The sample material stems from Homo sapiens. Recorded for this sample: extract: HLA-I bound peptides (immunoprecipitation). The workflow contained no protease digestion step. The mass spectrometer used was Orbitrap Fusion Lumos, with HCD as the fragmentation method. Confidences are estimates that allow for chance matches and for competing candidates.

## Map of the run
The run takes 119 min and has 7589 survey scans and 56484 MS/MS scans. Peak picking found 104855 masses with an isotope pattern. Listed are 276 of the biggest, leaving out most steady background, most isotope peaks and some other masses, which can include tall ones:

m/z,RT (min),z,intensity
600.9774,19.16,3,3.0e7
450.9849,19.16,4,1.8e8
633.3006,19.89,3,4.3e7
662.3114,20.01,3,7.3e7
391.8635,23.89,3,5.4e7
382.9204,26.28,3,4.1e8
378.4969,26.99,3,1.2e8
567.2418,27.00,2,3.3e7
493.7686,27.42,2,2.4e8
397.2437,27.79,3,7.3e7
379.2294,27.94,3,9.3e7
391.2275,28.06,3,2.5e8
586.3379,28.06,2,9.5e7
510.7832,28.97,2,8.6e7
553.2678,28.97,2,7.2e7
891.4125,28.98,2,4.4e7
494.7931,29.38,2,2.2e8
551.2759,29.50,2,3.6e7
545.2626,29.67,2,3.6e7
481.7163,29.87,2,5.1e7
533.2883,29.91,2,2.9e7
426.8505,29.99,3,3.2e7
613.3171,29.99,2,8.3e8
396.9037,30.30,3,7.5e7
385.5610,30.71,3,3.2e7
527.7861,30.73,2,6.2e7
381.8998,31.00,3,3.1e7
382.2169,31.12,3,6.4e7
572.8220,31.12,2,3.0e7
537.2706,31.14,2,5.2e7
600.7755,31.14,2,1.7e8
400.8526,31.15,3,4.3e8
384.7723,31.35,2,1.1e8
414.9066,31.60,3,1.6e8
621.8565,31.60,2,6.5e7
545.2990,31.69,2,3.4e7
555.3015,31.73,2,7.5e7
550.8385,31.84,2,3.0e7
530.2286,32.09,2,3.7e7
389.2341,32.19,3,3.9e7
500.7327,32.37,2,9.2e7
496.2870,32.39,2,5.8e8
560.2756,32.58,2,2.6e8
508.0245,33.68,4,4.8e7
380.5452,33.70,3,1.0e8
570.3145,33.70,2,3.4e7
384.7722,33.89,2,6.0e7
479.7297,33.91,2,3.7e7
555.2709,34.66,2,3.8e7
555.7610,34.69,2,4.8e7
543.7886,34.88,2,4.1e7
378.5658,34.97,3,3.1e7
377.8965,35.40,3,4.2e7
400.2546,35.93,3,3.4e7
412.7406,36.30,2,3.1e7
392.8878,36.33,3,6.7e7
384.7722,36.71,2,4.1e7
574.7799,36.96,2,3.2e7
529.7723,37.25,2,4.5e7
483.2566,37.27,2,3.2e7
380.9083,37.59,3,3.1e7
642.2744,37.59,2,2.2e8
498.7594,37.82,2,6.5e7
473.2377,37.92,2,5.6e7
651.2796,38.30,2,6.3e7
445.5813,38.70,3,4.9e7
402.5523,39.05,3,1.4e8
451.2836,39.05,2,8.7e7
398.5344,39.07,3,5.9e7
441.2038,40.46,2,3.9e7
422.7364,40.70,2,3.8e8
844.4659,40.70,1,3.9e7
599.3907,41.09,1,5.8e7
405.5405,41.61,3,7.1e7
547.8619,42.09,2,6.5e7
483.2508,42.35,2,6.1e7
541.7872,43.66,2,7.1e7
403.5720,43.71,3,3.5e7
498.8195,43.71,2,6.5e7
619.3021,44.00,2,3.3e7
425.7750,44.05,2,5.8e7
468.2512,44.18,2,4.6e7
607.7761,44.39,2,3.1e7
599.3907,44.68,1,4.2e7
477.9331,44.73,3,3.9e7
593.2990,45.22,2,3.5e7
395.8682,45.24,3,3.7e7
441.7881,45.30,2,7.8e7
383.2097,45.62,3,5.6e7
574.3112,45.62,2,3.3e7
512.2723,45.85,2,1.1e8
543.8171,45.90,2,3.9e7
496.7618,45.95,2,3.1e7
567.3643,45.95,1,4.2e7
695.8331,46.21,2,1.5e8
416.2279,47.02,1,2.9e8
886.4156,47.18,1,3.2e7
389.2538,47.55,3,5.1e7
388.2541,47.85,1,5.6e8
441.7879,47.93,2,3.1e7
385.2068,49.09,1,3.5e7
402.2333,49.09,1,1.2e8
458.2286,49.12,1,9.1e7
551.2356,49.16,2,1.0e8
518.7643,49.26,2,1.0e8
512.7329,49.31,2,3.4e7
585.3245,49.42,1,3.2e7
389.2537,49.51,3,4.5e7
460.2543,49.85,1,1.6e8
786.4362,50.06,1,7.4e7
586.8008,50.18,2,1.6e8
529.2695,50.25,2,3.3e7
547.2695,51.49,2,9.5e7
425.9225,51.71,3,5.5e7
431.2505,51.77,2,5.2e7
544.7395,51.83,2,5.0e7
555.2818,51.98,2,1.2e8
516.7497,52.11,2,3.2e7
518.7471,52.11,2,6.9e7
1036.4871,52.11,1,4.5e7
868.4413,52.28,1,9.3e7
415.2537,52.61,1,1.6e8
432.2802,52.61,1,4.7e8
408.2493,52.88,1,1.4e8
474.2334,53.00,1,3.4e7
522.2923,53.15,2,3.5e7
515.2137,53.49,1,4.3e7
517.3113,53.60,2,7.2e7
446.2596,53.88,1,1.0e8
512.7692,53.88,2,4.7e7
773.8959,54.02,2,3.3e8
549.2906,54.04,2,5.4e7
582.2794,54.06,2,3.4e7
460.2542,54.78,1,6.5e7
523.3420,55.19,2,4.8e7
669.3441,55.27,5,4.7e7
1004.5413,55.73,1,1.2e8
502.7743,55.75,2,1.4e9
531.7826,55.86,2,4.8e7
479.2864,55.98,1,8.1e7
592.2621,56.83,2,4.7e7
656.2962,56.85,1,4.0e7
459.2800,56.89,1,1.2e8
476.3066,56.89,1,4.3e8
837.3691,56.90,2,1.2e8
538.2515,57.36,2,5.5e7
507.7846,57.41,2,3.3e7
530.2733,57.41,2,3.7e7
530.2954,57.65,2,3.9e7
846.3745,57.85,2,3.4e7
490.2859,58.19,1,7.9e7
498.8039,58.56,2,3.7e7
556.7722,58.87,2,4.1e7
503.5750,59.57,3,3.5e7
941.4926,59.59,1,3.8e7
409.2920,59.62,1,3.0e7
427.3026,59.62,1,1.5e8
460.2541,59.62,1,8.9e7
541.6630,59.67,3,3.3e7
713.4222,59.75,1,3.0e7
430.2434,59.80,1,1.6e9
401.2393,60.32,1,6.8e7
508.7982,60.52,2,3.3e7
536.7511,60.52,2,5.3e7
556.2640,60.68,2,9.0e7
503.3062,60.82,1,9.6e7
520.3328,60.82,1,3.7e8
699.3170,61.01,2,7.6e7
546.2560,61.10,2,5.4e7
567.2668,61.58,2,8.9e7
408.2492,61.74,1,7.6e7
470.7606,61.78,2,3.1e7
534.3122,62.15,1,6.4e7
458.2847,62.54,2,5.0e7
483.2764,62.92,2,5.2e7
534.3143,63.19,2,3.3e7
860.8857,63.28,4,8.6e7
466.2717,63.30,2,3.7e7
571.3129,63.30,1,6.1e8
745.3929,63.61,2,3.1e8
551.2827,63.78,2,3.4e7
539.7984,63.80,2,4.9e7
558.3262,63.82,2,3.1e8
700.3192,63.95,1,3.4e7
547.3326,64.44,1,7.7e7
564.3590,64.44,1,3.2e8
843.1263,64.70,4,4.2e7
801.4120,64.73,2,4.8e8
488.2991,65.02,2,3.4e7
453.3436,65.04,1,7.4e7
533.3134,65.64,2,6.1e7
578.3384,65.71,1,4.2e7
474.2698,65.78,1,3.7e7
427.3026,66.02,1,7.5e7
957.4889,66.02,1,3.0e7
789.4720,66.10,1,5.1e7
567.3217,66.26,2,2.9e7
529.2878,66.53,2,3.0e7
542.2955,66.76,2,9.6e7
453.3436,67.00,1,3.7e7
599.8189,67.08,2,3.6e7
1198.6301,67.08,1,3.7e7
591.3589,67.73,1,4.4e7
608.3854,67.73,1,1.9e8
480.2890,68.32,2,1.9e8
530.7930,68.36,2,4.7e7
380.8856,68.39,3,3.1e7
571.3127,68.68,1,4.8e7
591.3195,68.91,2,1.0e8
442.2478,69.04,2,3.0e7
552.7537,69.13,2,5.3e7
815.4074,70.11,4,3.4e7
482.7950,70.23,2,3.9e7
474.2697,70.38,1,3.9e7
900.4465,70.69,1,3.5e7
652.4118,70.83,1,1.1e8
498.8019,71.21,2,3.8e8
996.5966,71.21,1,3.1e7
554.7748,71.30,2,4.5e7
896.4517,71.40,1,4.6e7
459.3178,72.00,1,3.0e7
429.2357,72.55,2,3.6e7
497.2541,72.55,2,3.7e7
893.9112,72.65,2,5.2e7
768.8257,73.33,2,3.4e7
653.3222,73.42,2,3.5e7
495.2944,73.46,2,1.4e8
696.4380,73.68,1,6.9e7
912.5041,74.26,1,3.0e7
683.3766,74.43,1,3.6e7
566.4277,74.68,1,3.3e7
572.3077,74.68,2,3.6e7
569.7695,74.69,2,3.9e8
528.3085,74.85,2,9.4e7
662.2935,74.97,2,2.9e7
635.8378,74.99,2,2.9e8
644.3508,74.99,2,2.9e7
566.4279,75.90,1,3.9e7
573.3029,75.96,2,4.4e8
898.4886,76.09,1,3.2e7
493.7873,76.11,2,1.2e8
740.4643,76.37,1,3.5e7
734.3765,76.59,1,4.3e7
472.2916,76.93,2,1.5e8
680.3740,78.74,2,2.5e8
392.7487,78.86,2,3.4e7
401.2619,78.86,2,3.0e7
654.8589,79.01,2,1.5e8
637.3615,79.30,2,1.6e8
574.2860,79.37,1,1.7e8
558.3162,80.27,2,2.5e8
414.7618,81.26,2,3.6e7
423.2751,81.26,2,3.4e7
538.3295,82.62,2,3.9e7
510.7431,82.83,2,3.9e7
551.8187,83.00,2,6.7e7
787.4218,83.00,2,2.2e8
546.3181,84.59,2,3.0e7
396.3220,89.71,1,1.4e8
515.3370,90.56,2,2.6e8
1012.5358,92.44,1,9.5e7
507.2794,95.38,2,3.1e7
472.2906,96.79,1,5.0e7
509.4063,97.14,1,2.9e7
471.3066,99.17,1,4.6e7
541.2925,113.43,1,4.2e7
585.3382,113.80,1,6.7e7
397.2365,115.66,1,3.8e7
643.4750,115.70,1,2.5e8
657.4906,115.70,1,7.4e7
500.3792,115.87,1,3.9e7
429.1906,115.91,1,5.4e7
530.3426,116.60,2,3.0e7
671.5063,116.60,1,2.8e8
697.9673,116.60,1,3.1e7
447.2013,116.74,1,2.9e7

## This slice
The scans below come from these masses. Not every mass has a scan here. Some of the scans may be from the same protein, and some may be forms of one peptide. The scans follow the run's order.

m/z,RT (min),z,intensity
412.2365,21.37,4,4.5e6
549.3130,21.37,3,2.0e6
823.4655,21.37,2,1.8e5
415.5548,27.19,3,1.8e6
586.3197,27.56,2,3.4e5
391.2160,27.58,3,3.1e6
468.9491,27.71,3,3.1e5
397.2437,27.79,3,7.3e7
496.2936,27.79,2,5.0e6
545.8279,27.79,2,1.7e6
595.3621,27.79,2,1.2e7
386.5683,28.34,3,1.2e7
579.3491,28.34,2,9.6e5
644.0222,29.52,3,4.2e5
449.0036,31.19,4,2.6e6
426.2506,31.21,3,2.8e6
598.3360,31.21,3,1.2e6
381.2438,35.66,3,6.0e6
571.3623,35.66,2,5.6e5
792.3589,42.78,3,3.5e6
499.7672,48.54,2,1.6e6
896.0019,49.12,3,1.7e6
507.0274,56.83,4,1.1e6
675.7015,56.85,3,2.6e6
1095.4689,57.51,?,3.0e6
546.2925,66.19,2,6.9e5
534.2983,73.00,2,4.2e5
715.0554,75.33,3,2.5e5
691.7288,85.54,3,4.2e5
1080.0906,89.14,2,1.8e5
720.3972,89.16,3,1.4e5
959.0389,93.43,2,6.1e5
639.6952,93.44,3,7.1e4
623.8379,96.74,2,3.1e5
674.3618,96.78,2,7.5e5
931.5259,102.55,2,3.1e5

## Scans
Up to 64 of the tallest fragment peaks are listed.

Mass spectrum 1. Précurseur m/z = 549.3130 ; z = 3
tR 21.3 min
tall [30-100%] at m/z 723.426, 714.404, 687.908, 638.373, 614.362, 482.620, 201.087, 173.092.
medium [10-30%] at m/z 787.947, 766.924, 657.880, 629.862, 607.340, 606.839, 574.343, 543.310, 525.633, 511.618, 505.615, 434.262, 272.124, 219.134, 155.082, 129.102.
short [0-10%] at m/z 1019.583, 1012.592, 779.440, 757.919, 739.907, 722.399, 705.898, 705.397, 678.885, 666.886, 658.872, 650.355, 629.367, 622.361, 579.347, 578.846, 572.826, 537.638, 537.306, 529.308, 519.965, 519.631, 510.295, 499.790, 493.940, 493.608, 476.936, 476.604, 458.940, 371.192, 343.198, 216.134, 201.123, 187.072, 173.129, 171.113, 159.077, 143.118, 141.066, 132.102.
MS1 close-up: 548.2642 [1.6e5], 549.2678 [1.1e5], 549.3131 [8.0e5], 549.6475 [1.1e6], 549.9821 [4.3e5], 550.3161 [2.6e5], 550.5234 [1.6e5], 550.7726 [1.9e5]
Identified fragments: 723.426 = y13^2; 714.404 = b13^2; 201.087 = b2; 173.092 = a2; 638.373 = y11^2; 482.620 = y13^3; 687.908 = y12^2; 219.134 = y2; 272.124 = b3; 607.340 = b11^2 13C; 606.839 = b11^2; 543.310 = precursor-H2O^3; 574.343 = y10^2; 525.633 = y14^3; 629.862 = y11-NH3^2; 787.947 = y14^2; 434.262 = y4; 629.367 = y11-H2O^2; 757.919 = b14^2; 132.102 = y1; 510.295 = y9^2; 216.134 = internal KS; 458.940 = y12^3; 143.118 = internal AV-CO; 201.123 = y2-H2O; 343.198 = a4; 779.440 = y14-NH3^2; 371.192 = b4; 650.355 = b12^2; 499.790 = b9^2; 705.898 = b13-H2O^2 13C; 171.113 = internal AV; 705.397 = b13-H2O^2; 1019.583 = y9
Proposed peptides: {"AEAVQKSRKVDSKSL": "confident"}
Source protein: Carbamoyl-phosphate synthase [ammonia], mitochondrial (CPS1, P31327)

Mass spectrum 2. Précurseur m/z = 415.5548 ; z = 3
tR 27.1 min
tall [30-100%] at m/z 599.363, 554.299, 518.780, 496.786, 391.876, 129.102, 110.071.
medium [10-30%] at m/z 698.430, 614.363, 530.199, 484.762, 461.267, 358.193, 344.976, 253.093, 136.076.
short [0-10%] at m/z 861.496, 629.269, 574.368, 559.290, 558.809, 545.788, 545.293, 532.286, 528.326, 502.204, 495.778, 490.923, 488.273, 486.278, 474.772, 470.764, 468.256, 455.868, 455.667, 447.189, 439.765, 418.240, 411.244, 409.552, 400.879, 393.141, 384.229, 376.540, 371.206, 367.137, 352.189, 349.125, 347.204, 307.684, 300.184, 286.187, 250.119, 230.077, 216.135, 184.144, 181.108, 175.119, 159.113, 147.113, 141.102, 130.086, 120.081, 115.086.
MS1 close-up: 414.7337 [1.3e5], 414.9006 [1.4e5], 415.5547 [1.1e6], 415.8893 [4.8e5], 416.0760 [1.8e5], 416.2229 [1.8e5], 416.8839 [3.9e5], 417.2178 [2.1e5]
Identified fragments: 554.299 = y9^2; 110.071 = imm(H); 496.786 = y8^2; 518.780 = b8-H2O^2; 599.363 = y5-NH3; 530.199 = b4; 253.093 = b2; 136.076 = imm(Y); 698.430 = y6-NH3; 486.278 = y4-NH3; 367.137 = b3; 230.077 = internal DN; 502.204 = a4; 300.184 = y5-NH3^2; 545.788 = y9-NH3^2; 393.141 = internal DNY; 349.125 = b3-H2O; 488.273 = y8-NH3^2; 861.496 = y7-NH3; 439.765 = y7^2; 409.552 = precursor-H2O^3; 545.293 = y9-H2O^2; 629.269 = b5; 347.204 = y3
Proposed peptides: {"HDNYVIRRTA": "confident"}
Source protein: Carbamoyl-phosphate synthase [ammonia], mitochondrial (CPS1, P31327)

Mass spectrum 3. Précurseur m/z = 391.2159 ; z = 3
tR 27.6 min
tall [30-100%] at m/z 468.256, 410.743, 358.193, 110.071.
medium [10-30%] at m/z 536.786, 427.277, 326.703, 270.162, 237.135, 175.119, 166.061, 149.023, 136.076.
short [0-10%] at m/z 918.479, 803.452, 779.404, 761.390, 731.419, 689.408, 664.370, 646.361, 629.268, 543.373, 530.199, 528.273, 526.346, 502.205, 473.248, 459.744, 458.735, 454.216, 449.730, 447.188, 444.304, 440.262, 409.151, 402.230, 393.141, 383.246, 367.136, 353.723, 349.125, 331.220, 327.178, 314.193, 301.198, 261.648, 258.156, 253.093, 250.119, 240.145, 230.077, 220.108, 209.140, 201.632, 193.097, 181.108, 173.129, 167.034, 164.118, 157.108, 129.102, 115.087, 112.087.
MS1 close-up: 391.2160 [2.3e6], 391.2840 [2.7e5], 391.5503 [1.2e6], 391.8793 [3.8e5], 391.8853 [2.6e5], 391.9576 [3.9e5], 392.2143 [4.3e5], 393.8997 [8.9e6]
Identified fragments: 358.193 = y8^3; 468.256 = y7^2; 410.743 = y6^2; 110.071 = imm(H); 175.119 = y1; 536.786 = y8^2; 427.277 = y3-NH3; 237.135 = b2; 136.076 = imm(Y); 253.093 = internal HD; 526.346 = y4-NH3; 530.199 = internal HDNY; 230.077 = internal DN; 209.140 = a2; 528.273 = y8-NH3^2; 459.744 = y7-NH3^2; 444.304 = y3; 689.408 = y5-NH3; 629.268 = b5; 314.193 = y2-NH3; 353.723 = y5^2; 393.141 = internal DNY; 367.136 = internal HDN; 918.479 = y7-NH3; 402.230 = y6-NH3^2; 803.452 = y6-NH3; 112.087 = imm(R-NH3); 543.373 = y4; 331.220 = y2; 157.108 = y1-H2O
Proposed peptides: {"VHDNYVIRR": "confident"}
Source protein: Carbamoyl-phosphate synthase [ammonia], mitochondrial (CPS1, P31327)

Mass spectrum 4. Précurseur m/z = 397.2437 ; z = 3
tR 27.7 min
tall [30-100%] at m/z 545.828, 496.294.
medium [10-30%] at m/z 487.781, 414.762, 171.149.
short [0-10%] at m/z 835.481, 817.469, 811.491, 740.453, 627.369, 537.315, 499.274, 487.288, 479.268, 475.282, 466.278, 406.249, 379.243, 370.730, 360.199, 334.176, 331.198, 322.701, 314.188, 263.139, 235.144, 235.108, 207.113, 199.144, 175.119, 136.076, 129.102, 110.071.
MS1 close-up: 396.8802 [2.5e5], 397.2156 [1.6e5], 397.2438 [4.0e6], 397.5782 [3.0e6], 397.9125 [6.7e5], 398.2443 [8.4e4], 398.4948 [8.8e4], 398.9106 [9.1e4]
Identified fragments: 496.294 = y8^2; 545.828 = y9^2; 171.149 = a2; 414.762 = y7^2; 487.781 = y8-NH3^2; 136.076 = imm(Y); 199.144 = b2; 379.243 = y6^2; 627.369 = y5-NH3; 740.453 = y6-NH3; 406.249 = y7-NH3^2; 207.113 = internal YA-CO; 235.108 = internal YA; 811.491 = y7-NH3; 175.119 = y1; 537.315 = y9-NH3^2; 499.274 = y4-NH3; 370.730 = y6-NH3^2; 360.199 = y3; 235.144 = internal VY-CO; 322.701 = y5^2; 314.188 = y5-NH3^2; 263.139 = internal VY; 334.176 = internal VYA; 331.198 = y8^3
Proposed peptides: {"VVYALKRQGR": "confident"}
Source protein: Histone H4 (H4C1, P62805)

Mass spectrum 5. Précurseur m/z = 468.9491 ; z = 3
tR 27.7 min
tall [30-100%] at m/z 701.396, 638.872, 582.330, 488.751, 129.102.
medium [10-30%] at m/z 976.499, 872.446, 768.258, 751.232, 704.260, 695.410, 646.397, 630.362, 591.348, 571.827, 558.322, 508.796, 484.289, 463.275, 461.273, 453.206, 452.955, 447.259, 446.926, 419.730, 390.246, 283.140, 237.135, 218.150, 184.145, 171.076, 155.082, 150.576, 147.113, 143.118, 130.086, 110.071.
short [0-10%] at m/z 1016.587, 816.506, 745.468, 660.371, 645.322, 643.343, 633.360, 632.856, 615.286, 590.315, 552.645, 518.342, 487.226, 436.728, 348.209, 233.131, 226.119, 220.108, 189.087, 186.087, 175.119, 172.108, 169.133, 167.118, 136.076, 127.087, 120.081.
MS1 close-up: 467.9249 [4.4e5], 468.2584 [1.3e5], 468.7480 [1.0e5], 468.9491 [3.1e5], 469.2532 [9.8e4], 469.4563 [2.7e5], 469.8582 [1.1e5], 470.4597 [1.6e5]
Identified fragments: 129.102 = y1-H2O; 582.330 = y10^2; 638.872 = y11^2; 147.113 = y1; 463.275 = precursor-NH3^3; 646.397 = y5; 130.086 = y1-NH3; 630.362 = y11-NH3^2; 508.796 = y9^2; 390.246 = y3; 816.506 = y7; 1016.587 = y9; 660.371 = b6; 643.343 = b6-NH3; 120.081 = imm(F); 518.342 = y4; 745.468 = y6
Proposed peptides: {"KLFAEAVQKSRK": "confident"}
Source protein: Carbamoyl-phosphate synthase [ammonia], mitochondrial (CPS1, P31327)

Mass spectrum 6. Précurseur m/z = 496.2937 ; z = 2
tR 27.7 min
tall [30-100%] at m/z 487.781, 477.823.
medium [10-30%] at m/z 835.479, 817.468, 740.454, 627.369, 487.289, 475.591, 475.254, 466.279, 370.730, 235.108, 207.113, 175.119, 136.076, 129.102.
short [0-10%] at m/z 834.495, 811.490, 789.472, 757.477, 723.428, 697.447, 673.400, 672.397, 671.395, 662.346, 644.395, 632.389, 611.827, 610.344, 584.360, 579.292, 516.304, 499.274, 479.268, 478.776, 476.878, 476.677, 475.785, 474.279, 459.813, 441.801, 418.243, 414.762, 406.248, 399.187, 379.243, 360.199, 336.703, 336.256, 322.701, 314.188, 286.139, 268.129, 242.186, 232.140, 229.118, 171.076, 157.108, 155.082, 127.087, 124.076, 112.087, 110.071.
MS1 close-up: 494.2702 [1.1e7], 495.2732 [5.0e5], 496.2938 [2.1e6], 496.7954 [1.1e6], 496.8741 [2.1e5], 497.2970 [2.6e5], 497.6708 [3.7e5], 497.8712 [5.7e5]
Relative to scan 4, the neutral mass is about 198.14 Da lighter. Shared peaks include scan 4's y1, y3, y5^2, y6^2 and y7^2.
Identified fragments: 487.781 = precursor-NH3^2; 235.108 = b2; 740.454 = y6-NH3; 627.369 = y5-NH3; 136.076 = imm(Y); 487.289 = precursor-H2O^2; 817.468 = b7; 175.119 = y1; 207.113 = a2; 370.730 = y6-NH3^2; 406.248 = y7-NH3^2; 414.762 = y7^2; 499.274 = y4-NH3; 360.199 = y3; 379.243 = y6^2; 811.490 = y7-NH3; 632.389 = b5; 322.701 = y5^2; 516.304 = y4; 157.108 = y1-H2O; 314.188 = y5-NH3^2; 112.087 = imm(R-NH3); 644.395 = y5; 242.186 = internal LK; 757.477 = y6; 789.472 = a7; 232.140 = y2
Proposed peptides: {"YALKRQGR": "confident"}
Source protein: Histone H4 (H4C1, P62805)

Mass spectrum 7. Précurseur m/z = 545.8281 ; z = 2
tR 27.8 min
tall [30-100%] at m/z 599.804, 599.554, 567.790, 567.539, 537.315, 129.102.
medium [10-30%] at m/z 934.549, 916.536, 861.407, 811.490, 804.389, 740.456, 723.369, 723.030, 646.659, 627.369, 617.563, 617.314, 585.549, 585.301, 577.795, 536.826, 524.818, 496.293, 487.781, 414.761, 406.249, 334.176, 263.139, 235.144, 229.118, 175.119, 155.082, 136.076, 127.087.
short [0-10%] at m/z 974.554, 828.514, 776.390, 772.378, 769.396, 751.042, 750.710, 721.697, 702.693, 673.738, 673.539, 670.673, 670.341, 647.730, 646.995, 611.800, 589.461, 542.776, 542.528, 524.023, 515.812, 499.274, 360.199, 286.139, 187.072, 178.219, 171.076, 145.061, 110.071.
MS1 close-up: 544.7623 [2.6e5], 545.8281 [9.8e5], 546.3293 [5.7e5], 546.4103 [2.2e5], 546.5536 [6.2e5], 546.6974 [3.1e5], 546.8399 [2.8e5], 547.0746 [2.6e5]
Compared with scan 4, the neutral mass is about 99.07 Da lighter. Recurring here: scan 4's y1, y3, y7^2 and y8^2.
Identified fragments: 537.315 = precursor-NH3^2; 811.490 = y7-NH3; 235.144 = a2; 536.826 = precursor-H2O^2; 334.176 = b3; 263.139 = b2; 496.293 = y8^2; 175.119 = y1; 487.781 = y8-NH3^2; 627.369 = y5-NH3; 406.249 = y7-NH3^2; 740.456 = y6-NH3; 136.076 = imm(Y); 916.536 = b8; 414.761 = y7^2; 828.514 = y7; 360.199 = y3; 499.274 = y4-NH3; 974.554 = y8-NH3
Proposed peptides: {"VYALKRQGR": "confident"}
Source protein: Histone H4 (H4C1, P62805)

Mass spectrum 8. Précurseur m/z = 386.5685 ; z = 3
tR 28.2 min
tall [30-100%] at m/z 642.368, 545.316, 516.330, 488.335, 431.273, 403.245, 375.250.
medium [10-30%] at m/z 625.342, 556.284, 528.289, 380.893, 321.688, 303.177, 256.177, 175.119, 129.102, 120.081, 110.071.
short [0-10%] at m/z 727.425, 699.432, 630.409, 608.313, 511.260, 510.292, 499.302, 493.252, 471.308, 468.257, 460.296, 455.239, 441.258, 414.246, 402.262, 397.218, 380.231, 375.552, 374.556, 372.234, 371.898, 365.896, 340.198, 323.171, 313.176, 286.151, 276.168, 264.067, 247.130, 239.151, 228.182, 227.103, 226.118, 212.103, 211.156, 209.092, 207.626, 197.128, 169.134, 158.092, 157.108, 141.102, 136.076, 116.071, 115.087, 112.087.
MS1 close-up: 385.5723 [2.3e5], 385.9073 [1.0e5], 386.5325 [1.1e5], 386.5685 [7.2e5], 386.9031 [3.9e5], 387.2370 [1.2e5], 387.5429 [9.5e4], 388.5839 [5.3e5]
Identified fragments: 403.245 = b3; 516.330 = b4; 642.368 = y5; 488.335 = a4; 545.316 = y4; 431.273 = y3; 375.250 = a3; 175.119 = y1; 625.342 = y5-NH3; 256.177 = b2; 303.177 = y2; 120.081 = b2-NH3^2; 321.688 = y5^2; 528.289 = y4-NH3; 380.893 = precursor-NH3^3; 313.176 = y5-NH3^2; 286.151 = y2-NH3; 157.108 = y1-H2O; 212.103 = internal PN; 228.182 = a2; 727.425 = b6; 112.087 = imm(R-NH3); 207.626 = y3-NH3^2; 499.302 = b4-NH3; 414.246 = y3-NH3; 699.432 = a6; 468.257 = internal PNKQ; 340.198 = internal PNK; 239.151 = b2-NH3; 158.092 = y1-NH3
Proposed peptides: {"RVFLPNKQR": "confident"}
Source protein: Serine/threonine-protein kinase B-raf (BRAF, P15056) (or a close relative)

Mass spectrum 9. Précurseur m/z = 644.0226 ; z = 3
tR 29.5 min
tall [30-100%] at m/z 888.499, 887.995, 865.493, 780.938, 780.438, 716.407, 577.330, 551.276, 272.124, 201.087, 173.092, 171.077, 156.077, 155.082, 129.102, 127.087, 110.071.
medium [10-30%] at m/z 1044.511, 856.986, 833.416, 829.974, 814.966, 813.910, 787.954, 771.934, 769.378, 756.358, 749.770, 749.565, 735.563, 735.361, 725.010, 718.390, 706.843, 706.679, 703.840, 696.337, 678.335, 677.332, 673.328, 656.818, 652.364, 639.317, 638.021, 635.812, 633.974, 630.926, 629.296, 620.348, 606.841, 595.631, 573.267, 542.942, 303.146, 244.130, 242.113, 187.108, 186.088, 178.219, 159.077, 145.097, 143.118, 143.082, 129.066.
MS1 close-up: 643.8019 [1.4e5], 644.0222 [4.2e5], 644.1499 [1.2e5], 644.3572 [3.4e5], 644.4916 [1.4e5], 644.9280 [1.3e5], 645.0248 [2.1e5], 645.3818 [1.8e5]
Against scan 1, this peptide measures about 284.13 Da heavier. Recurring here: scan 1's b2, b3 and b11^2. Shifted by that mass, divided by the ion's charge: that scan's y4 to 718.390 (y6 here), y9^2 to 652.364 (y11^2 here), y10^2 to 716.407 (y12^2 here), y11^2 to 780.438 (y13^2 here), y12^2 to 829.974 (y14^2 here).
Identified fragments: 156.077 = y1; 888.499 = b16^2 13C; 780.938 = y13^2 13C; 780.438 = y13^2; 887.995 = b16^2; 272.124 = b3; 201.087 = b2; 577.330 = y15^3; 865.493 = y15^2; 173.092 = a2; 110.071 = imm(H); 716.407 = y12^2; 829.974 = y14^2; 303.146 = y2; 244.130 = a3; 606.841 = b11^2; 718.390 = y6; 638.021 = precursor-H2O^3; 833.416 = y7; 620.348 = y16^3; 652.364 = y11^2
Proposed peptides: {"AEAVQKSRKVDSKSLFH": "confident"}
Source protein: Carbamoyl-phosphate synthase [ammonia], mitochondrial (CPS1, P31327)

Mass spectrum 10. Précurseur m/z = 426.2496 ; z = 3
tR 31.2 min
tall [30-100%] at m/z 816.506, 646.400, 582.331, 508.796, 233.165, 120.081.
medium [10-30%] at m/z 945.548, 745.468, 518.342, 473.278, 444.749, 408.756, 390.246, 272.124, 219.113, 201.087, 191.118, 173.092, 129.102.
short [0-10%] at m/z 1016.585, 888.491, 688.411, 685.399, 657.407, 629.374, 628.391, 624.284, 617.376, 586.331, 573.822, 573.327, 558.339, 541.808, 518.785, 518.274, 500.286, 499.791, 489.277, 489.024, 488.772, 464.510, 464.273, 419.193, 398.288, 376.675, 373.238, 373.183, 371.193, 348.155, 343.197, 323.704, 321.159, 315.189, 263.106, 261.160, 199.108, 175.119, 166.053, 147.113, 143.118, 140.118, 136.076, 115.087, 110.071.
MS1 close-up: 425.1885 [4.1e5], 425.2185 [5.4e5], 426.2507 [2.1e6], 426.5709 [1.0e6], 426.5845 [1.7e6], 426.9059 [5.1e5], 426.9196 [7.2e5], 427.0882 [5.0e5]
Relative to scan 5, this peptide measures about 128.10 Da lighter. Shared peaks include that scan's y3, y4, y5, y6, y7, y9, y9^2 and y10^2.
Identified fragments: 508.796 = y9^2; 582.331 = y10^2; 120.081 = imm(F); 646.400 = y5; 233.165 = a2; 816.506 = y7; 408.756 = y7^2; 745.468 = y6; 272.124 = internal AEA; 473.278 = y8^2; 201.087 = internal AE; 518.342 = y4; 129.102 = y1-H2O; 390.246 = y3; 945.548 = y8; 219.113 = internal FA; 173.092 = internal AE-CO; 191.118 = internal FA-CO; 261.160 = b2; 464.273 = y8-H2O^2; 500.286 = y9-NH3^2; 373.238 = y6^2; 419.193 = internal FAEA; 348.155 = internal FAE; 371.193 = internal AEAV; 499.791 = y9-H2O^2; 629.374 = y5-NH3; 573.822 = y10-NH3^2; 315.189 = y5-NH3^2; 1016.585 = y9; 573.327 = y10-H2O^2; 628.391 = y5-H2O; 147.113 = y1; 323.704 = y5^2
Proposed peptides: {"LFAEAVQKSRK": "confident"}
Source protein: Carbamoyl-phosphate synthase [ammonia], mitochondrial (CPS1, P31327)

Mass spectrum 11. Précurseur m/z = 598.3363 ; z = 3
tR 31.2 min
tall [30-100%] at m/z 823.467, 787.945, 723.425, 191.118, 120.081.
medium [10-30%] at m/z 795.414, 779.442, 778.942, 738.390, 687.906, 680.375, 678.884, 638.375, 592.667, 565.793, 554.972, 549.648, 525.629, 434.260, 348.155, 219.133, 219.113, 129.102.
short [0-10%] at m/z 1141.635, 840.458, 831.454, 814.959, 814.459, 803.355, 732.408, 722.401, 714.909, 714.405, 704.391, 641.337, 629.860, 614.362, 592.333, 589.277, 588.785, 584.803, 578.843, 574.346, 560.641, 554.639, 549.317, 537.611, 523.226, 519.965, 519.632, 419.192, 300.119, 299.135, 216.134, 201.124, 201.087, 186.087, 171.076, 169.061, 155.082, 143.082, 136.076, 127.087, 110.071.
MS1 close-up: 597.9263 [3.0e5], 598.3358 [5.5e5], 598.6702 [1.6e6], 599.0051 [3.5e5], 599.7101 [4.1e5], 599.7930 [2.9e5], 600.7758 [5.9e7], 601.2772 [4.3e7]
Against scan 1, this peptide measures about 147.07 Da heavier. Shared peaks include scan 1's y2, y4, y10^2, y11^2, y12^2 and y13^2. Moved by the same mass, divided by the ion's charge: that scan's b2 to 348.155 (b3 here), b3 to 419.192 (b4 here), b11^2 to 680.375 (b12^2 here), b13^2 to 787.945 (b14^2 here), b14^2 to 831.454 (b15^2 here).
Identified fragments: 787.945 = b14^2; 120.081 = imm(F); 191.118 = a2; 823.467 = y15^2; 723.425 = y13^2; 219.113 = b2; 687.906 = y12^2; 779.442 = y14-NH3^2; 638.375 = y11^2; 219.133 = y2; 680.375 = b12^2; 434.260 = y4; 348.155 = b3; 592.667 = precursor-NH3^3; 549.648 = y15^3 13C; 714.909 = y13-NH3^2; 549.317 = y15^3; 419.192 = b4; 592.333 = precursor-H2O^3; 814.959 = y15-NH3^2; 201.087 = internal AE; 574.346 = y10^2; 629.860 = y11-NH3^2; 216.134 = internal KS; 831.454 = b15^2; 814.459 = y15-H2O^2; 201.124 = y2-H2O
Proposed peptides: {"FAEAVQKSRKVDSKSL": "confident"}
Source protein: Carbamoyl-phosphate synthase [ammonia], mitochondrial (CPS1, P31327)

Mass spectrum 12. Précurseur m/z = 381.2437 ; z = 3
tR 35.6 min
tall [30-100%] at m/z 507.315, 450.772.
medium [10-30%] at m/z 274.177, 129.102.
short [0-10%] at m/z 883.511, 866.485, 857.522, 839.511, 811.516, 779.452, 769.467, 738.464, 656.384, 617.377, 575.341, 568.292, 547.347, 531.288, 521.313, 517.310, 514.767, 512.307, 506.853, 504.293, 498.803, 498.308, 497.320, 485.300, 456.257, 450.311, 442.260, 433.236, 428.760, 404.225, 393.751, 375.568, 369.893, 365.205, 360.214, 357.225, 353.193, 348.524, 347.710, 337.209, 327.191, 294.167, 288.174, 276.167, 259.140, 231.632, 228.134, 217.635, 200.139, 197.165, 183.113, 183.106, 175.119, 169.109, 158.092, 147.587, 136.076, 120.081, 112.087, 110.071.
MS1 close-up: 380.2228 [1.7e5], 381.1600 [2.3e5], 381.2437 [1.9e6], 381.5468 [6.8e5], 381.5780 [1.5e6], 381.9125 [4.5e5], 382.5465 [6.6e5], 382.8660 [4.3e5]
Identified fragments: 507.315 = y8^2; 450.772 = y7^2; 375.568 = precursor-NH3^3; 175.119 = y1; 517.310 = y4; 883.511 = y7-NH3; 442.260 = y7-NH3^2; 656.384 = y5-NH3; 393.751 = y6^2; 769.467 = y6-NH3; 404.225 = y3; 228.134 = internal IN; 200.139 = internal IN-CO; 498.803 = y8-NH3^2; 337.209 = y5^2; 497.320 = internal INLR; 158.092 = y1-NH3; 276.167 = y2; 259.140 = y2-NH3; 112.087 = imm(R-NH3); 498.308 = y8-H2O^2
Proposed peptides: {"KINLRIQTR": "confident"}
Source protein: DNA-directed RNA polymerases I and III subunit RPAC2 (POLR1D, P0DPB6)

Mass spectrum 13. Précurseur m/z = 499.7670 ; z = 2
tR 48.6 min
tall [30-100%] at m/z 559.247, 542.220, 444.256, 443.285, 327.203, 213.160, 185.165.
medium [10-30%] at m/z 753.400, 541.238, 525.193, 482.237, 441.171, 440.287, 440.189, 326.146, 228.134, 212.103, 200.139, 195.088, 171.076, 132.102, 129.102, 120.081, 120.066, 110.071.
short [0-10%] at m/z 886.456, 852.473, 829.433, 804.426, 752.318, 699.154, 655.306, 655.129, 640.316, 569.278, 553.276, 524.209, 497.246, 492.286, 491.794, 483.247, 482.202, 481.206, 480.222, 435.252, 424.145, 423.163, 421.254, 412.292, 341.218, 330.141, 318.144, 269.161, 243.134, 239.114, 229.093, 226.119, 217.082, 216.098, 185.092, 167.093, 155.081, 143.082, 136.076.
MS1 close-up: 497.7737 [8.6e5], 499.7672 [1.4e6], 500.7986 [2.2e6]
Identified fragments: 185.165 = a2; 327.203 = b3; 559.247 = y5; 213.160 = b2; 542.220 = y5-NH3; 440.189 = internal PNNN; 326.146 = internal PNN; 541.238 = y5-H2O; 440.287 = b4; 120.066 = y1; 412.292 = a4; 217.082 = y2-NH3; 655.306 = y6-NH3; 216.098 = y2-H2O; 330.141 = y3-H2O; 341.218 = internal INL
Proposed peptides: {"VINLPNNNT": "fairly confident"}
Source protein: Carbamoyl-phosphate synthase [ammonia], mitochondrial (CPS1, P31327)

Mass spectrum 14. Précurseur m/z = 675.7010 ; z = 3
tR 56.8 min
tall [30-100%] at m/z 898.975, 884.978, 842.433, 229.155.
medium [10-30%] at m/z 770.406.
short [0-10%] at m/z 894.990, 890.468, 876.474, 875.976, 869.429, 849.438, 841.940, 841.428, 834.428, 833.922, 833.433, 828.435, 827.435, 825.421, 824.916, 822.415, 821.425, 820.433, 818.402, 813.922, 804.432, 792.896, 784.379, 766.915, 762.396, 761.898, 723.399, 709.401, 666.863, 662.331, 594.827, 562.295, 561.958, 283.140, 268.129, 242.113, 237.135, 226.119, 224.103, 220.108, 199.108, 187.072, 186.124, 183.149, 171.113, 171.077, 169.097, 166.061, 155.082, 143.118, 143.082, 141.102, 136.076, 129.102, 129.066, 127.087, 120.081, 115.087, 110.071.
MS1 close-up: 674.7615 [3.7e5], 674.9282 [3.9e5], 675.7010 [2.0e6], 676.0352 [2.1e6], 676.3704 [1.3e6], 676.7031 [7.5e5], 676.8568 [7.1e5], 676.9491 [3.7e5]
Identified fragments: 229.155 = y2; 842.433 = b15^2; 898.975 = b16^2; 770.406 = b13^2; 834.428 = b15-NH3^2 13C; 894.990 = y16^2; 833.922 = b15-NH3^2; 237.135 = b2; 890.468 = b16-NH3^2; 813.922 = b14^2; 110.071 = imm(H); 171.113 = internal AV; 762.396 = b13-NH3^2 13C; 833.433 = b15-H2O^2; 136.076 = imm(Y); 761.898 = b13-NH3^2; 841.428 = b7; 143.118 = internal AV-CO
Proposed peptides: {"VHDNYVIRRTAVDSGIPL": "fairly confident"}
Source protein: Carbamoyl-phosphate synthase [ammonia], mitochondrial (CPS1, P31327)

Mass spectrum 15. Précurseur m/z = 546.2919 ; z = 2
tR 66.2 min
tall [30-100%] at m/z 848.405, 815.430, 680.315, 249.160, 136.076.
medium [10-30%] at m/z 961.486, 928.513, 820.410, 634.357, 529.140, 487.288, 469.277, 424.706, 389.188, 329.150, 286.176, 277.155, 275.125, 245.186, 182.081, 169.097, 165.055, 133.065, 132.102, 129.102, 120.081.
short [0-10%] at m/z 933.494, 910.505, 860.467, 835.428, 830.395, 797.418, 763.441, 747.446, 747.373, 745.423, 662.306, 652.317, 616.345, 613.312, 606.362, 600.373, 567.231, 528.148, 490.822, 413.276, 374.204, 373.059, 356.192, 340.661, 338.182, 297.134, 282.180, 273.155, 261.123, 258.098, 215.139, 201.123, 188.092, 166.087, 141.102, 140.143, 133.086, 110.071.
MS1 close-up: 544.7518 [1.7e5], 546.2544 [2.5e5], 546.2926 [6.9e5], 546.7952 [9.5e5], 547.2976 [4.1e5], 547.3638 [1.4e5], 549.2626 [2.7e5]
Identified fragments: 136.076 = imm(Y); 249.160 = a2; 815.430 = y7; 120.081 = imm(F); 182.081 = y1; 277.155 = b2; 928.513 = y8; 329.150 = y2; 763.441 = b7; 910.505 = b8; 374.204 = internal GSKT; 273.155 = internal GSK; 797.418 = y7-H2O; 745.423 = b7-H2O
Proposed peptides: {"YLGSKTLFY": "confident"}
Source protein: Transmembrane protein 45A (TMEM45A, Q9NWC5)
Probably co-isolated: HHYELPAIL (2+, m/z 546.80): 132.102 = y1; 245.186 = y2; 275.125 = b2; 413.276 = y4; 567.231 = b4; 680.315 = b5; 848.405 = b7; 961.486 = b8

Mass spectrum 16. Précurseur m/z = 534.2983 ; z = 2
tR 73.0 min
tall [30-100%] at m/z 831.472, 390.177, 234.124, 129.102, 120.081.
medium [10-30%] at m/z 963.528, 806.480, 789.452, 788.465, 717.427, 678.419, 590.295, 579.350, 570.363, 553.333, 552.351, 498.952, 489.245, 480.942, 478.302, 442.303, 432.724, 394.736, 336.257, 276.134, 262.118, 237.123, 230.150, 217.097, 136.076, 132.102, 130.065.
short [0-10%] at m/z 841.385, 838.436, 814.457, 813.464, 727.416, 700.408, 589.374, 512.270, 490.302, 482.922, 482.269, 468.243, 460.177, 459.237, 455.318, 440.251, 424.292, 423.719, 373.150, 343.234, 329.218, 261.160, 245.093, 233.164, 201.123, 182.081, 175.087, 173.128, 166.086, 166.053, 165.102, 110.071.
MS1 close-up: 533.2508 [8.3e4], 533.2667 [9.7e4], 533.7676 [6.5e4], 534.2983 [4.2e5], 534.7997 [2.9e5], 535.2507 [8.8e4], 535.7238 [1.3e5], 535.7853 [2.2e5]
Identified fragments: 234.124 = a2; 120.081 = imm(F); 390.177 = b3; 831.472 = b7; 789.452 = y7-NH3; 579.350 = y5; 678.419 = y6; 262.118 = b2; 237.123 = y2; 806.480 = y7; 230.150 = internal TK; 442.303 = internal VTKL; 394.736 = y7-H2O^2; 788.465 = y7-H2O; 478.302 = y4; 276.134 = internal FQ; 489.245 = b4; 590.295 = b5; 233.164 = internal LF-CO; 813.464 = b7-H2O; 329.218 = internal VTK; 490.302 = internal TKLF; 261.160 = internal LF; 373.150 = b3-NH3; 343.234 = internal TKL; 201.123 = internal VT; 173.128 = internal VT-CO; 245.093 = b2-NH3
Proposed peptides: {"NFQVTKLFA": "confident"}
Source protein: Carbamoyl-phosphate synthase [ammonia], mitochondrial (CPS1, P31327)

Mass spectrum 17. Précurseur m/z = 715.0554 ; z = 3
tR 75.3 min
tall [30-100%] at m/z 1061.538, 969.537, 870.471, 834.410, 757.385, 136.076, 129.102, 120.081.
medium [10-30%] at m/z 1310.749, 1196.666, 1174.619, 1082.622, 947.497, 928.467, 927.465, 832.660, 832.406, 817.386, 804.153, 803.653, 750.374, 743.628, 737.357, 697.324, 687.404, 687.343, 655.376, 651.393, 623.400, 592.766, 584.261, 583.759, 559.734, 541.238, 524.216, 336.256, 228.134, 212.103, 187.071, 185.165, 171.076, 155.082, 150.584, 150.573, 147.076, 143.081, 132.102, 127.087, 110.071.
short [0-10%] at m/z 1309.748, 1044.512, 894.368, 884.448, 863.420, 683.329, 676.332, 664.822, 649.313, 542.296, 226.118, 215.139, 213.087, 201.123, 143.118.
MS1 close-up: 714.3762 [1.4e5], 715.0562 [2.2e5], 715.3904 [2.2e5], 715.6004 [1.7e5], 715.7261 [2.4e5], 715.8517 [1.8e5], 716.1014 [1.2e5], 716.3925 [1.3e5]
Identified fragments: 834.410 = y7; 969.537 = b9; 870.471 = b8; 120.081 = imm(F); 757.385 = b7; 1061.538 = y9; 1196.666 = b11; 947.497 = y8; 228.134 = internal IN; 655.376 = b12^2; 127.087 = b2-NH3^2; 817.386 = y7-NH3; 212.103 = internal PN; 1174.619 = y10; 541.238 = internal PNNNT; 1082.622 = b10; 1310.749 = b12 13C; 737.357 = y6; 1044.512 = y9-NH3; 1309.748 = b12; 201.123 = internal SI
Proposed peptides: {"IRDGSIDLVINLPNNNTKF": "fairly confident"}
Source protein: Carbamoyl-phosphate synthase [ammonia], mitochondrial (CPS1, P31327)

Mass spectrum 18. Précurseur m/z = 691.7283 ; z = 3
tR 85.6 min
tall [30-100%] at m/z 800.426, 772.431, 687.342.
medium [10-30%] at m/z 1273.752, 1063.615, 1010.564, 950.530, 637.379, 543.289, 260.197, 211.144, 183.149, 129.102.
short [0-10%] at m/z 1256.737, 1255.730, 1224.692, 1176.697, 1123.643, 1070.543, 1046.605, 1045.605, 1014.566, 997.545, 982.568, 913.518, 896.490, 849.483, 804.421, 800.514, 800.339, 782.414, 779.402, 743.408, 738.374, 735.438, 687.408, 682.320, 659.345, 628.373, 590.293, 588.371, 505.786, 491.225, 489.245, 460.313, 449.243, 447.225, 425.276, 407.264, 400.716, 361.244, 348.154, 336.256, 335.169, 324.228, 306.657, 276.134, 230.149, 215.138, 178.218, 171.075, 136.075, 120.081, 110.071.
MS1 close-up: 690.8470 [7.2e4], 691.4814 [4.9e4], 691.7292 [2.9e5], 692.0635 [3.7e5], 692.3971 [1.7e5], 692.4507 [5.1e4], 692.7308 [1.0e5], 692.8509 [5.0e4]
Identified fragments: 800.426 = b8; 687.342 = b7; 772.431 = a8; 950.530 = y8; 1273.752 = y11; 1063.615 = y9; 211.144 = internal IP; 183.149 = internal IP-CO; 637.379 = y11^2; 1010.564 = b10; 260.197 = y2; 543.289 = b5; 361.244 = y3; 1176.697 = y10; 849.483 = y7; 230.149 = internal TK; 120.081 = imm(F); 449.243 = b9^2; 628.373 = y11-H2O^2; 1123.643 = b11; 324.228 = internal IPL; 335.169 = b7-H2O^2; 735.438 = y6; 460.313 = y4; 659.345 = a7; 588.371 = y5; 982.568 = a10; 400.716 = b8^2; 1224.692 = b12; 306.657 = b6-H2O^2; 782.414 = b8-H2O; 425.276 = internal PLLT; 215.138 = internal LT; 276.134 = internal FQ; 489.245 = internal NFQV; 743.408 = b14^2; 1046.605 = y9-H2O 13C; 491.225 = internal TNFQ; 1255.730 = y11-H2O; 1045.605 = y9-H2O; 505.786 = b10^2
Proposed peptides: {"RTAVDSGIPLLTNFQVTKL": "confident"}
Source protein: Carbamoyl-phosphate synthase [ammonia], mitochondrial (CPS1, P31327)

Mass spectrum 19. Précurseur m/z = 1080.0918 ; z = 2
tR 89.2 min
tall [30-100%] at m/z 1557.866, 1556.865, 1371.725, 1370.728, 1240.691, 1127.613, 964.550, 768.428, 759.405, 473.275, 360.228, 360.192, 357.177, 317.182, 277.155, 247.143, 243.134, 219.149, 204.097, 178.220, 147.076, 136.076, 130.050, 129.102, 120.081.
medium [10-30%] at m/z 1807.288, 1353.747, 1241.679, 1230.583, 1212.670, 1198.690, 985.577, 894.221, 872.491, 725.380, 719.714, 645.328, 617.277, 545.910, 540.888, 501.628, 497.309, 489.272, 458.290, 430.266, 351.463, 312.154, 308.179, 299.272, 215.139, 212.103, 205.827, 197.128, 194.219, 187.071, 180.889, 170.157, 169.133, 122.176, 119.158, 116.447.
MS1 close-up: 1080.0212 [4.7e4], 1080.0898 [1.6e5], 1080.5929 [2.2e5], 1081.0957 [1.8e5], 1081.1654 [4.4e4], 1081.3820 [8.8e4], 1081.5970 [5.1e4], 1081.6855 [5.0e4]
Identified fragments: 247.143 = b2; 219.149 = a2; 204.097 = y2; 120.081 = imm(F); 147.076 = y1; 357.177 = internal LEN; 1557.866 = y15 13C; 1371.725 = b13 13C; 1556.865 = y15; 317.182 = y3; 360.192 = internal PVY; 136.076 = imm(Y); 360.228 = b3; 1370.728 = b13; 473.275 = internal PVYL; 130.050 = y1-NH3; 497.309 = internal PGTIK; 430.266 = y4; 187.071 = y2-NH3; 489.272 = b4; 1198.690 = b11; 312.154 = internal DPV
Proposed peptides: {"FVLENPGTIKVGDPVYLLGQ": "confident"}
Source protein: Mitochondrial amidoxime-reducing component 1 (MTARC1, Q5VT66)

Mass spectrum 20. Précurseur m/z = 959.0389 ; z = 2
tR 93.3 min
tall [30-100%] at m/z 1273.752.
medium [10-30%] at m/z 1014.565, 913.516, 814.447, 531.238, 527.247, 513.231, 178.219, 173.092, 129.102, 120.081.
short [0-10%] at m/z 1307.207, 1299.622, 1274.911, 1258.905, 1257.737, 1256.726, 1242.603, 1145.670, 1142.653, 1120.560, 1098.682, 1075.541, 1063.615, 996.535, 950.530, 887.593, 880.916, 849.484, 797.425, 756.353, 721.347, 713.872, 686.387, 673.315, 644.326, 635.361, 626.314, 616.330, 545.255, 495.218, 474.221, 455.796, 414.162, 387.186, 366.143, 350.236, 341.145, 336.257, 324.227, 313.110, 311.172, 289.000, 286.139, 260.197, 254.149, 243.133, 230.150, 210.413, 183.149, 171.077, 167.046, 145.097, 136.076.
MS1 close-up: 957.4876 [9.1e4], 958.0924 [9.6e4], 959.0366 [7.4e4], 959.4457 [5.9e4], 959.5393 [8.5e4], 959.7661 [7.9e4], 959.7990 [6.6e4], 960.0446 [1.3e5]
Against scan 18, this peptide measures about 156.10 Da lighter. Recurring here: scan 18's y2, y7, y8, y9 and y11. Moved by the same mass: scan 18's b5 to 387.186 (b4 here), b7 to 531.238 (b6 here), b8 to 644.326 (b7 here).
Identified fragments: 1273.752 = y11; 531.238 = b6; 173.092 = b2; 513.231 = b6-H2O; 120.081 = imm(F); 1257.737 = y11-NH3 13C; 644.326 = b7; 1256.726 = y11-NH3; 616.330 = a7; 230.150 = internal TK; 950.530 = y8; 686.387 = internal PLLTNF; 324.227 = internal IPL; 626.314 = b7-H2O; 849.484 = y7; 1063.615 = y9; 145.097 = a2; 254.149 = b3-H2O; 387.186 = b4; 286.139 = internal AVD; 260.197 = y2; 474.221 = b5
Proposed peptides: {"TAVDSGIPLLTNFQVTKL": "confident"}
Source protein: Carbamoyl-phosphate synthase [ammonia], mitochondrial (CPS1, P31327)

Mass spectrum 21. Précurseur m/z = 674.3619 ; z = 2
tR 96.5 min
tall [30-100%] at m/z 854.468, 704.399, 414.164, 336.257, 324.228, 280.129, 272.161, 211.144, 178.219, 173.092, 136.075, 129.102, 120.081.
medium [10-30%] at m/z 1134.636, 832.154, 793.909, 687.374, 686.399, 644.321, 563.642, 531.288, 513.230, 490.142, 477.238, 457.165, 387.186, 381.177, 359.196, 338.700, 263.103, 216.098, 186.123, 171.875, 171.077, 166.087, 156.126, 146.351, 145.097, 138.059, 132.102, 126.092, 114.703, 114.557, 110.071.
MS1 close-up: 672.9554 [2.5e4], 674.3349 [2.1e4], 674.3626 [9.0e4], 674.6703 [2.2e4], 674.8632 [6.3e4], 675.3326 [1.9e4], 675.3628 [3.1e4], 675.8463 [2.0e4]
Against scan 20, the neutral mass is about 569.35 Da lighter. Shared peaks include scan 20's b2, b4 and b7. Shifted by that mass: scan 20's y7 to 280.129 (y2 here), y8 to 381.177 (y3 here), y11 to 704.399 (y6 here).
Identified fragments: 120.081 = imm(F); 704.399 = y6; 173.092 = b2; 324.228 = internal IPL; 280.129 = y2; 211.144 = internal IP; 854.468 = b9; 272.161 = b3; 381.177 = y3; 687.374 = y6-NH3; 263.103 = y2-NH3; 644.321 = b7; 216.098 = internal TN; 513.230 = b6-H2O; 166.087 = y1; 145.097 = a2; 387.186 = b4; 477.238 = y4-NH3
Proposed peptides: {"TAVDSGIPLLTNF": "confident"}
Source protein: Carbamoyl-phosphate synthase [ammonia], mitochondrial (CPS1, P31327)

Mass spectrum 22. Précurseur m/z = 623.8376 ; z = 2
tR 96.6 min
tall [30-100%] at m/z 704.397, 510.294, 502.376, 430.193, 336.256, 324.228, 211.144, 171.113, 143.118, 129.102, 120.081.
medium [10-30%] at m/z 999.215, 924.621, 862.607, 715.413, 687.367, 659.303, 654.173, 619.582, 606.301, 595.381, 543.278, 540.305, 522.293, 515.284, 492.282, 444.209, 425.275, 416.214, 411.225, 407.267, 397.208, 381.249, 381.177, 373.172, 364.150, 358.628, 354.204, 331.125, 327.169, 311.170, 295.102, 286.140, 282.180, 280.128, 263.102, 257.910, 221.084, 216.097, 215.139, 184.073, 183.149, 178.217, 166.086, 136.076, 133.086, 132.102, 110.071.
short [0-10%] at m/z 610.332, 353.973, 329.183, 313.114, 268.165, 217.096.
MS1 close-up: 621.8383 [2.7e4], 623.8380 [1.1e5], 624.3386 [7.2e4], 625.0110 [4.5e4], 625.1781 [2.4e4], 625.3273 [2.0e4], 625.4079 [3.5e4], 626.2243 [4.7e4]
Against scan 21, the neutral mass is about 101.05 Da lighter. Shared peaks include scan 21's y1, y2, y3 and y6. Shifted by that mass: scan 21's b3 to 171.113 (b2 here), b4 to 286.140 (b3 here), b7 to 543.278 (b6 here).
Identified fragments: 704.397 = y6; 143.118 = a2; 120.081 = imm(F); 324.228 = internal IPL; 171.113 = b2; 430.193 = b5; 166.086 = y1; 373.172 = b4; 515.284 = a6; 425.275 = internal PLLT; 280.128 = y2; 286.140 = b3; 543.278 = b6; 263.102 = y2-NH3; 381.177 = y3; 364.150 = y3-NH3; 687.367 = y6-NH3; 381.249 = internal GIPL; 311.170 = internal LTN-H2O; 329.183 = internal LTN; 268.165 = internal GIP
Proposed peptides: {"AVDSGIPLLTNF": "confident"}
Source protein: Carbamoyl-phosphate synthase [ammonia], mitochondrial (CPS1, P31327)

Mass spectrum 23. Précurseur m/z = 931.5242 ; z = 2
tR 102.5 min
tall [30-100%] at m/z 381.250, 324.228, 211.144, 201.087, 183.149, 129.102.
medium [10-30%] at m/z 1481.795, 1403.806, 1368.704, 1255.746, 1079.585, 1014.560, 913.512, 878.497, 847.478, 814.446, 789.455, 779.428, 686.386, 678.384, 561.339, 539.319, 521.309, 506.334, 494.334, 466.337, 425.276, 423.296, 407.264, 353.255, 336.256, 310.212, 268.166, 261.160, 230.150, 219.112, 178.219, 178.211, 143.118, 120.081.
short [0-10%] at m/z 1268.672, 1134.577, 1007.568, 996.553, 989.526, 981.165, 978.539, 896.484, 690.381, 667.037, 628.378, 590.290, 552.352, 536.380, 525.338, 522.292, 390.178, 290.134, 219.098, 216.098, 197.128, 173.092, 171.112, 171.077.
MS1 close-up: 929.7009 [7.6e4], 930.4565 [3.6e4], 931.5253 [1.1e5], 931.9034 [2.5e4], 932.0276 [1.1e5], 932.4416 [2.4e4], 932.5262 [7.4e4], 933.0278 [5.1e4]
Identified fragments: 201.087 = y2-H2O; 381.250 = b4; 324.228 = internal IPL; 779.428 = y7; 143.118 = a2; 268.166 = b3; 678.384 = y6; 1368.704 = y12; 425.276 = internal PLLT; 120.081 = imm(F); 686.386 = internal PLLTNF; 1481.795 = y13; 466.337 = a5; 878.497 = y8; 539.319 = internal PLLTN; 353.255 = a4; 494.334 = b5; 989.526 = y9-NH3; 290.134 = y3; 390.178 = internal NFQ; 219.098 = y2; 171.112 = b2
Proposed peptides: {"GIPLLTNFQVTKLFAEA": "confident"}
Source protein: Carbamoyl-phosphate synthase [ammonia], mitochondrial (CPS1, P31327)

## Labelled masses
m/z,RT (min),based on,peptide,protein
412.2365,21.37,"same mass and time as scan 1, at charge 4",AEAVQKSRKVDSKSL,CPS1
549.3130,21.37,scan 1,AEAVQKSRKVDSKSL,CPS1
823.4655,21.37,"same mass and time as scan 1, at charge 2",AEAVQKSRKVDSKSL,CPS1
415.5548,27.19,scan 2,HDNYVIRRTA,CPS1
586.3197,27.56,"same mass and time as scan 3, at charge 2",VHDNYVIRR,CPS1
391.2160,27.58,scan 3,VHDNYVIRR,CPS1
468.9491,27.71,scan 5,KLFAEAVQKSRK,CPS1
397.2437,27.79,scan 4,VVYALKRQGR,H4C1
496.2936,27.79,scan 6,YALKRQGR,H4C1
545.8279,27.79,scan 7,VYALKRQGR,H4C1
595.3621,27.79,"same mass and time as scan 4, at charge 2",VVYALKRQGR,H4C1
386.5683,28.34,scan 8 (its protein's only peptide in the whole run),RVFLPNKQR,BRAF (or a close relative) (rests on one peptide)
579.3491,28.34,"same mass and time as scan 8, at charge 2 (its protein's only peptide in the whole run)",RVFLPNKQR,BRAF (or a close relative) (rests on one peptide)
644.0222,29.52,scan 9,AEAVQKSRKVDSKSLFH,CPS1
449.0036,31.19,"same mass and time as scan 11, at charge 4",FAEAVQKSRKVDSKSL,CPS1
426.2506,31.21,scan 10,LFAEAVQKSRK,CPS1
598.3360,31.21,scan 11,FAEAVQKSRKVDSKSL,CPS1
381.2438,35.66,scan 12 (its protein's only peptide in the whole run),KINLRIQTR,POLR1D (rests on one peptide)
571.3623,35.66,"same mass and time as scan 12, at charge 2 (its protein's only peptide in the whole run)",KINLRIQTR,POLR1D (rests on one peptide)
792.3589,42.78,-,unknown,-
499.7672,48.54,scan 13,VINLPNNNT,CPS1
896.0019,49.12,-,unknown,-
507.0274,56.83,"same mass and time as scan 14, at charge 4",VHDNYVIRRTAVDSGIPL,CPS1
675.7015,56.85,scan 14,VHDNYVIRRTAVDSGIPL,CPS1
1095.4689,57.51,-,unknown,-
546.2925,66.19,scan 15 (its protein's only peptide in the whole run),YLGSKTLFY,TMEM45A (rests on one peptide)
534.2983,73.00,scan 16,NFQVTKLFA,CPS1
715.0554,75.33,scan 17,IRDGSIDLVINLPNNNTKF,CPS1
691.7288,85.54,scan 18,RTAVDSGIPLLTNFQVTKL,CPS1
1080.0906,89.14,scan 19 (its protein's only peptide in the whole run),FVLENPGTIKVGDPVYLLGQ,MTARC1 (rests on one peptide)
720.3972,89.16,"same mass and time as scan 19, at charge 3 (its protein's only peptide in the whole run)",FVLENPGTIKVGDPVYLLGQ,MTARC1 (rests on one peptide)
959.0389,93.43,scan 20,TAVDSGIPLLTNFQVTKL,CPS1
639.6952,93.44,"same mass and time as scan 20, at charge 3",TAVDSGIPLLTNFQVTKL,CPS1
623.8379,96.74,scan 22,AVDSGIPLLTNF,CPS1
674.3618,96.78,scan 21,TAVDSGIPLLTNF,CPS1
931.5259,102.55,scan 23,GIPLLTNFQVTKLFAEA,CPS1

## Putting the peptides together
- Scans 1, 2, 3, 5, 9, 10, 11, 13, 14, 16, 17, 18, 20, 21, 22 and 23: 16 peptides of Carbamoyl-phosphate synthase [ammonia], mitochondrial (CPS1, P31327). These scans cover residues 1427-1490 of its 1500 residues.
- Scans 4, 6 and 7: 3 peptides of Histone H4 (H4C1, P62805). These scans cover residues 87-96 of its 103 residues.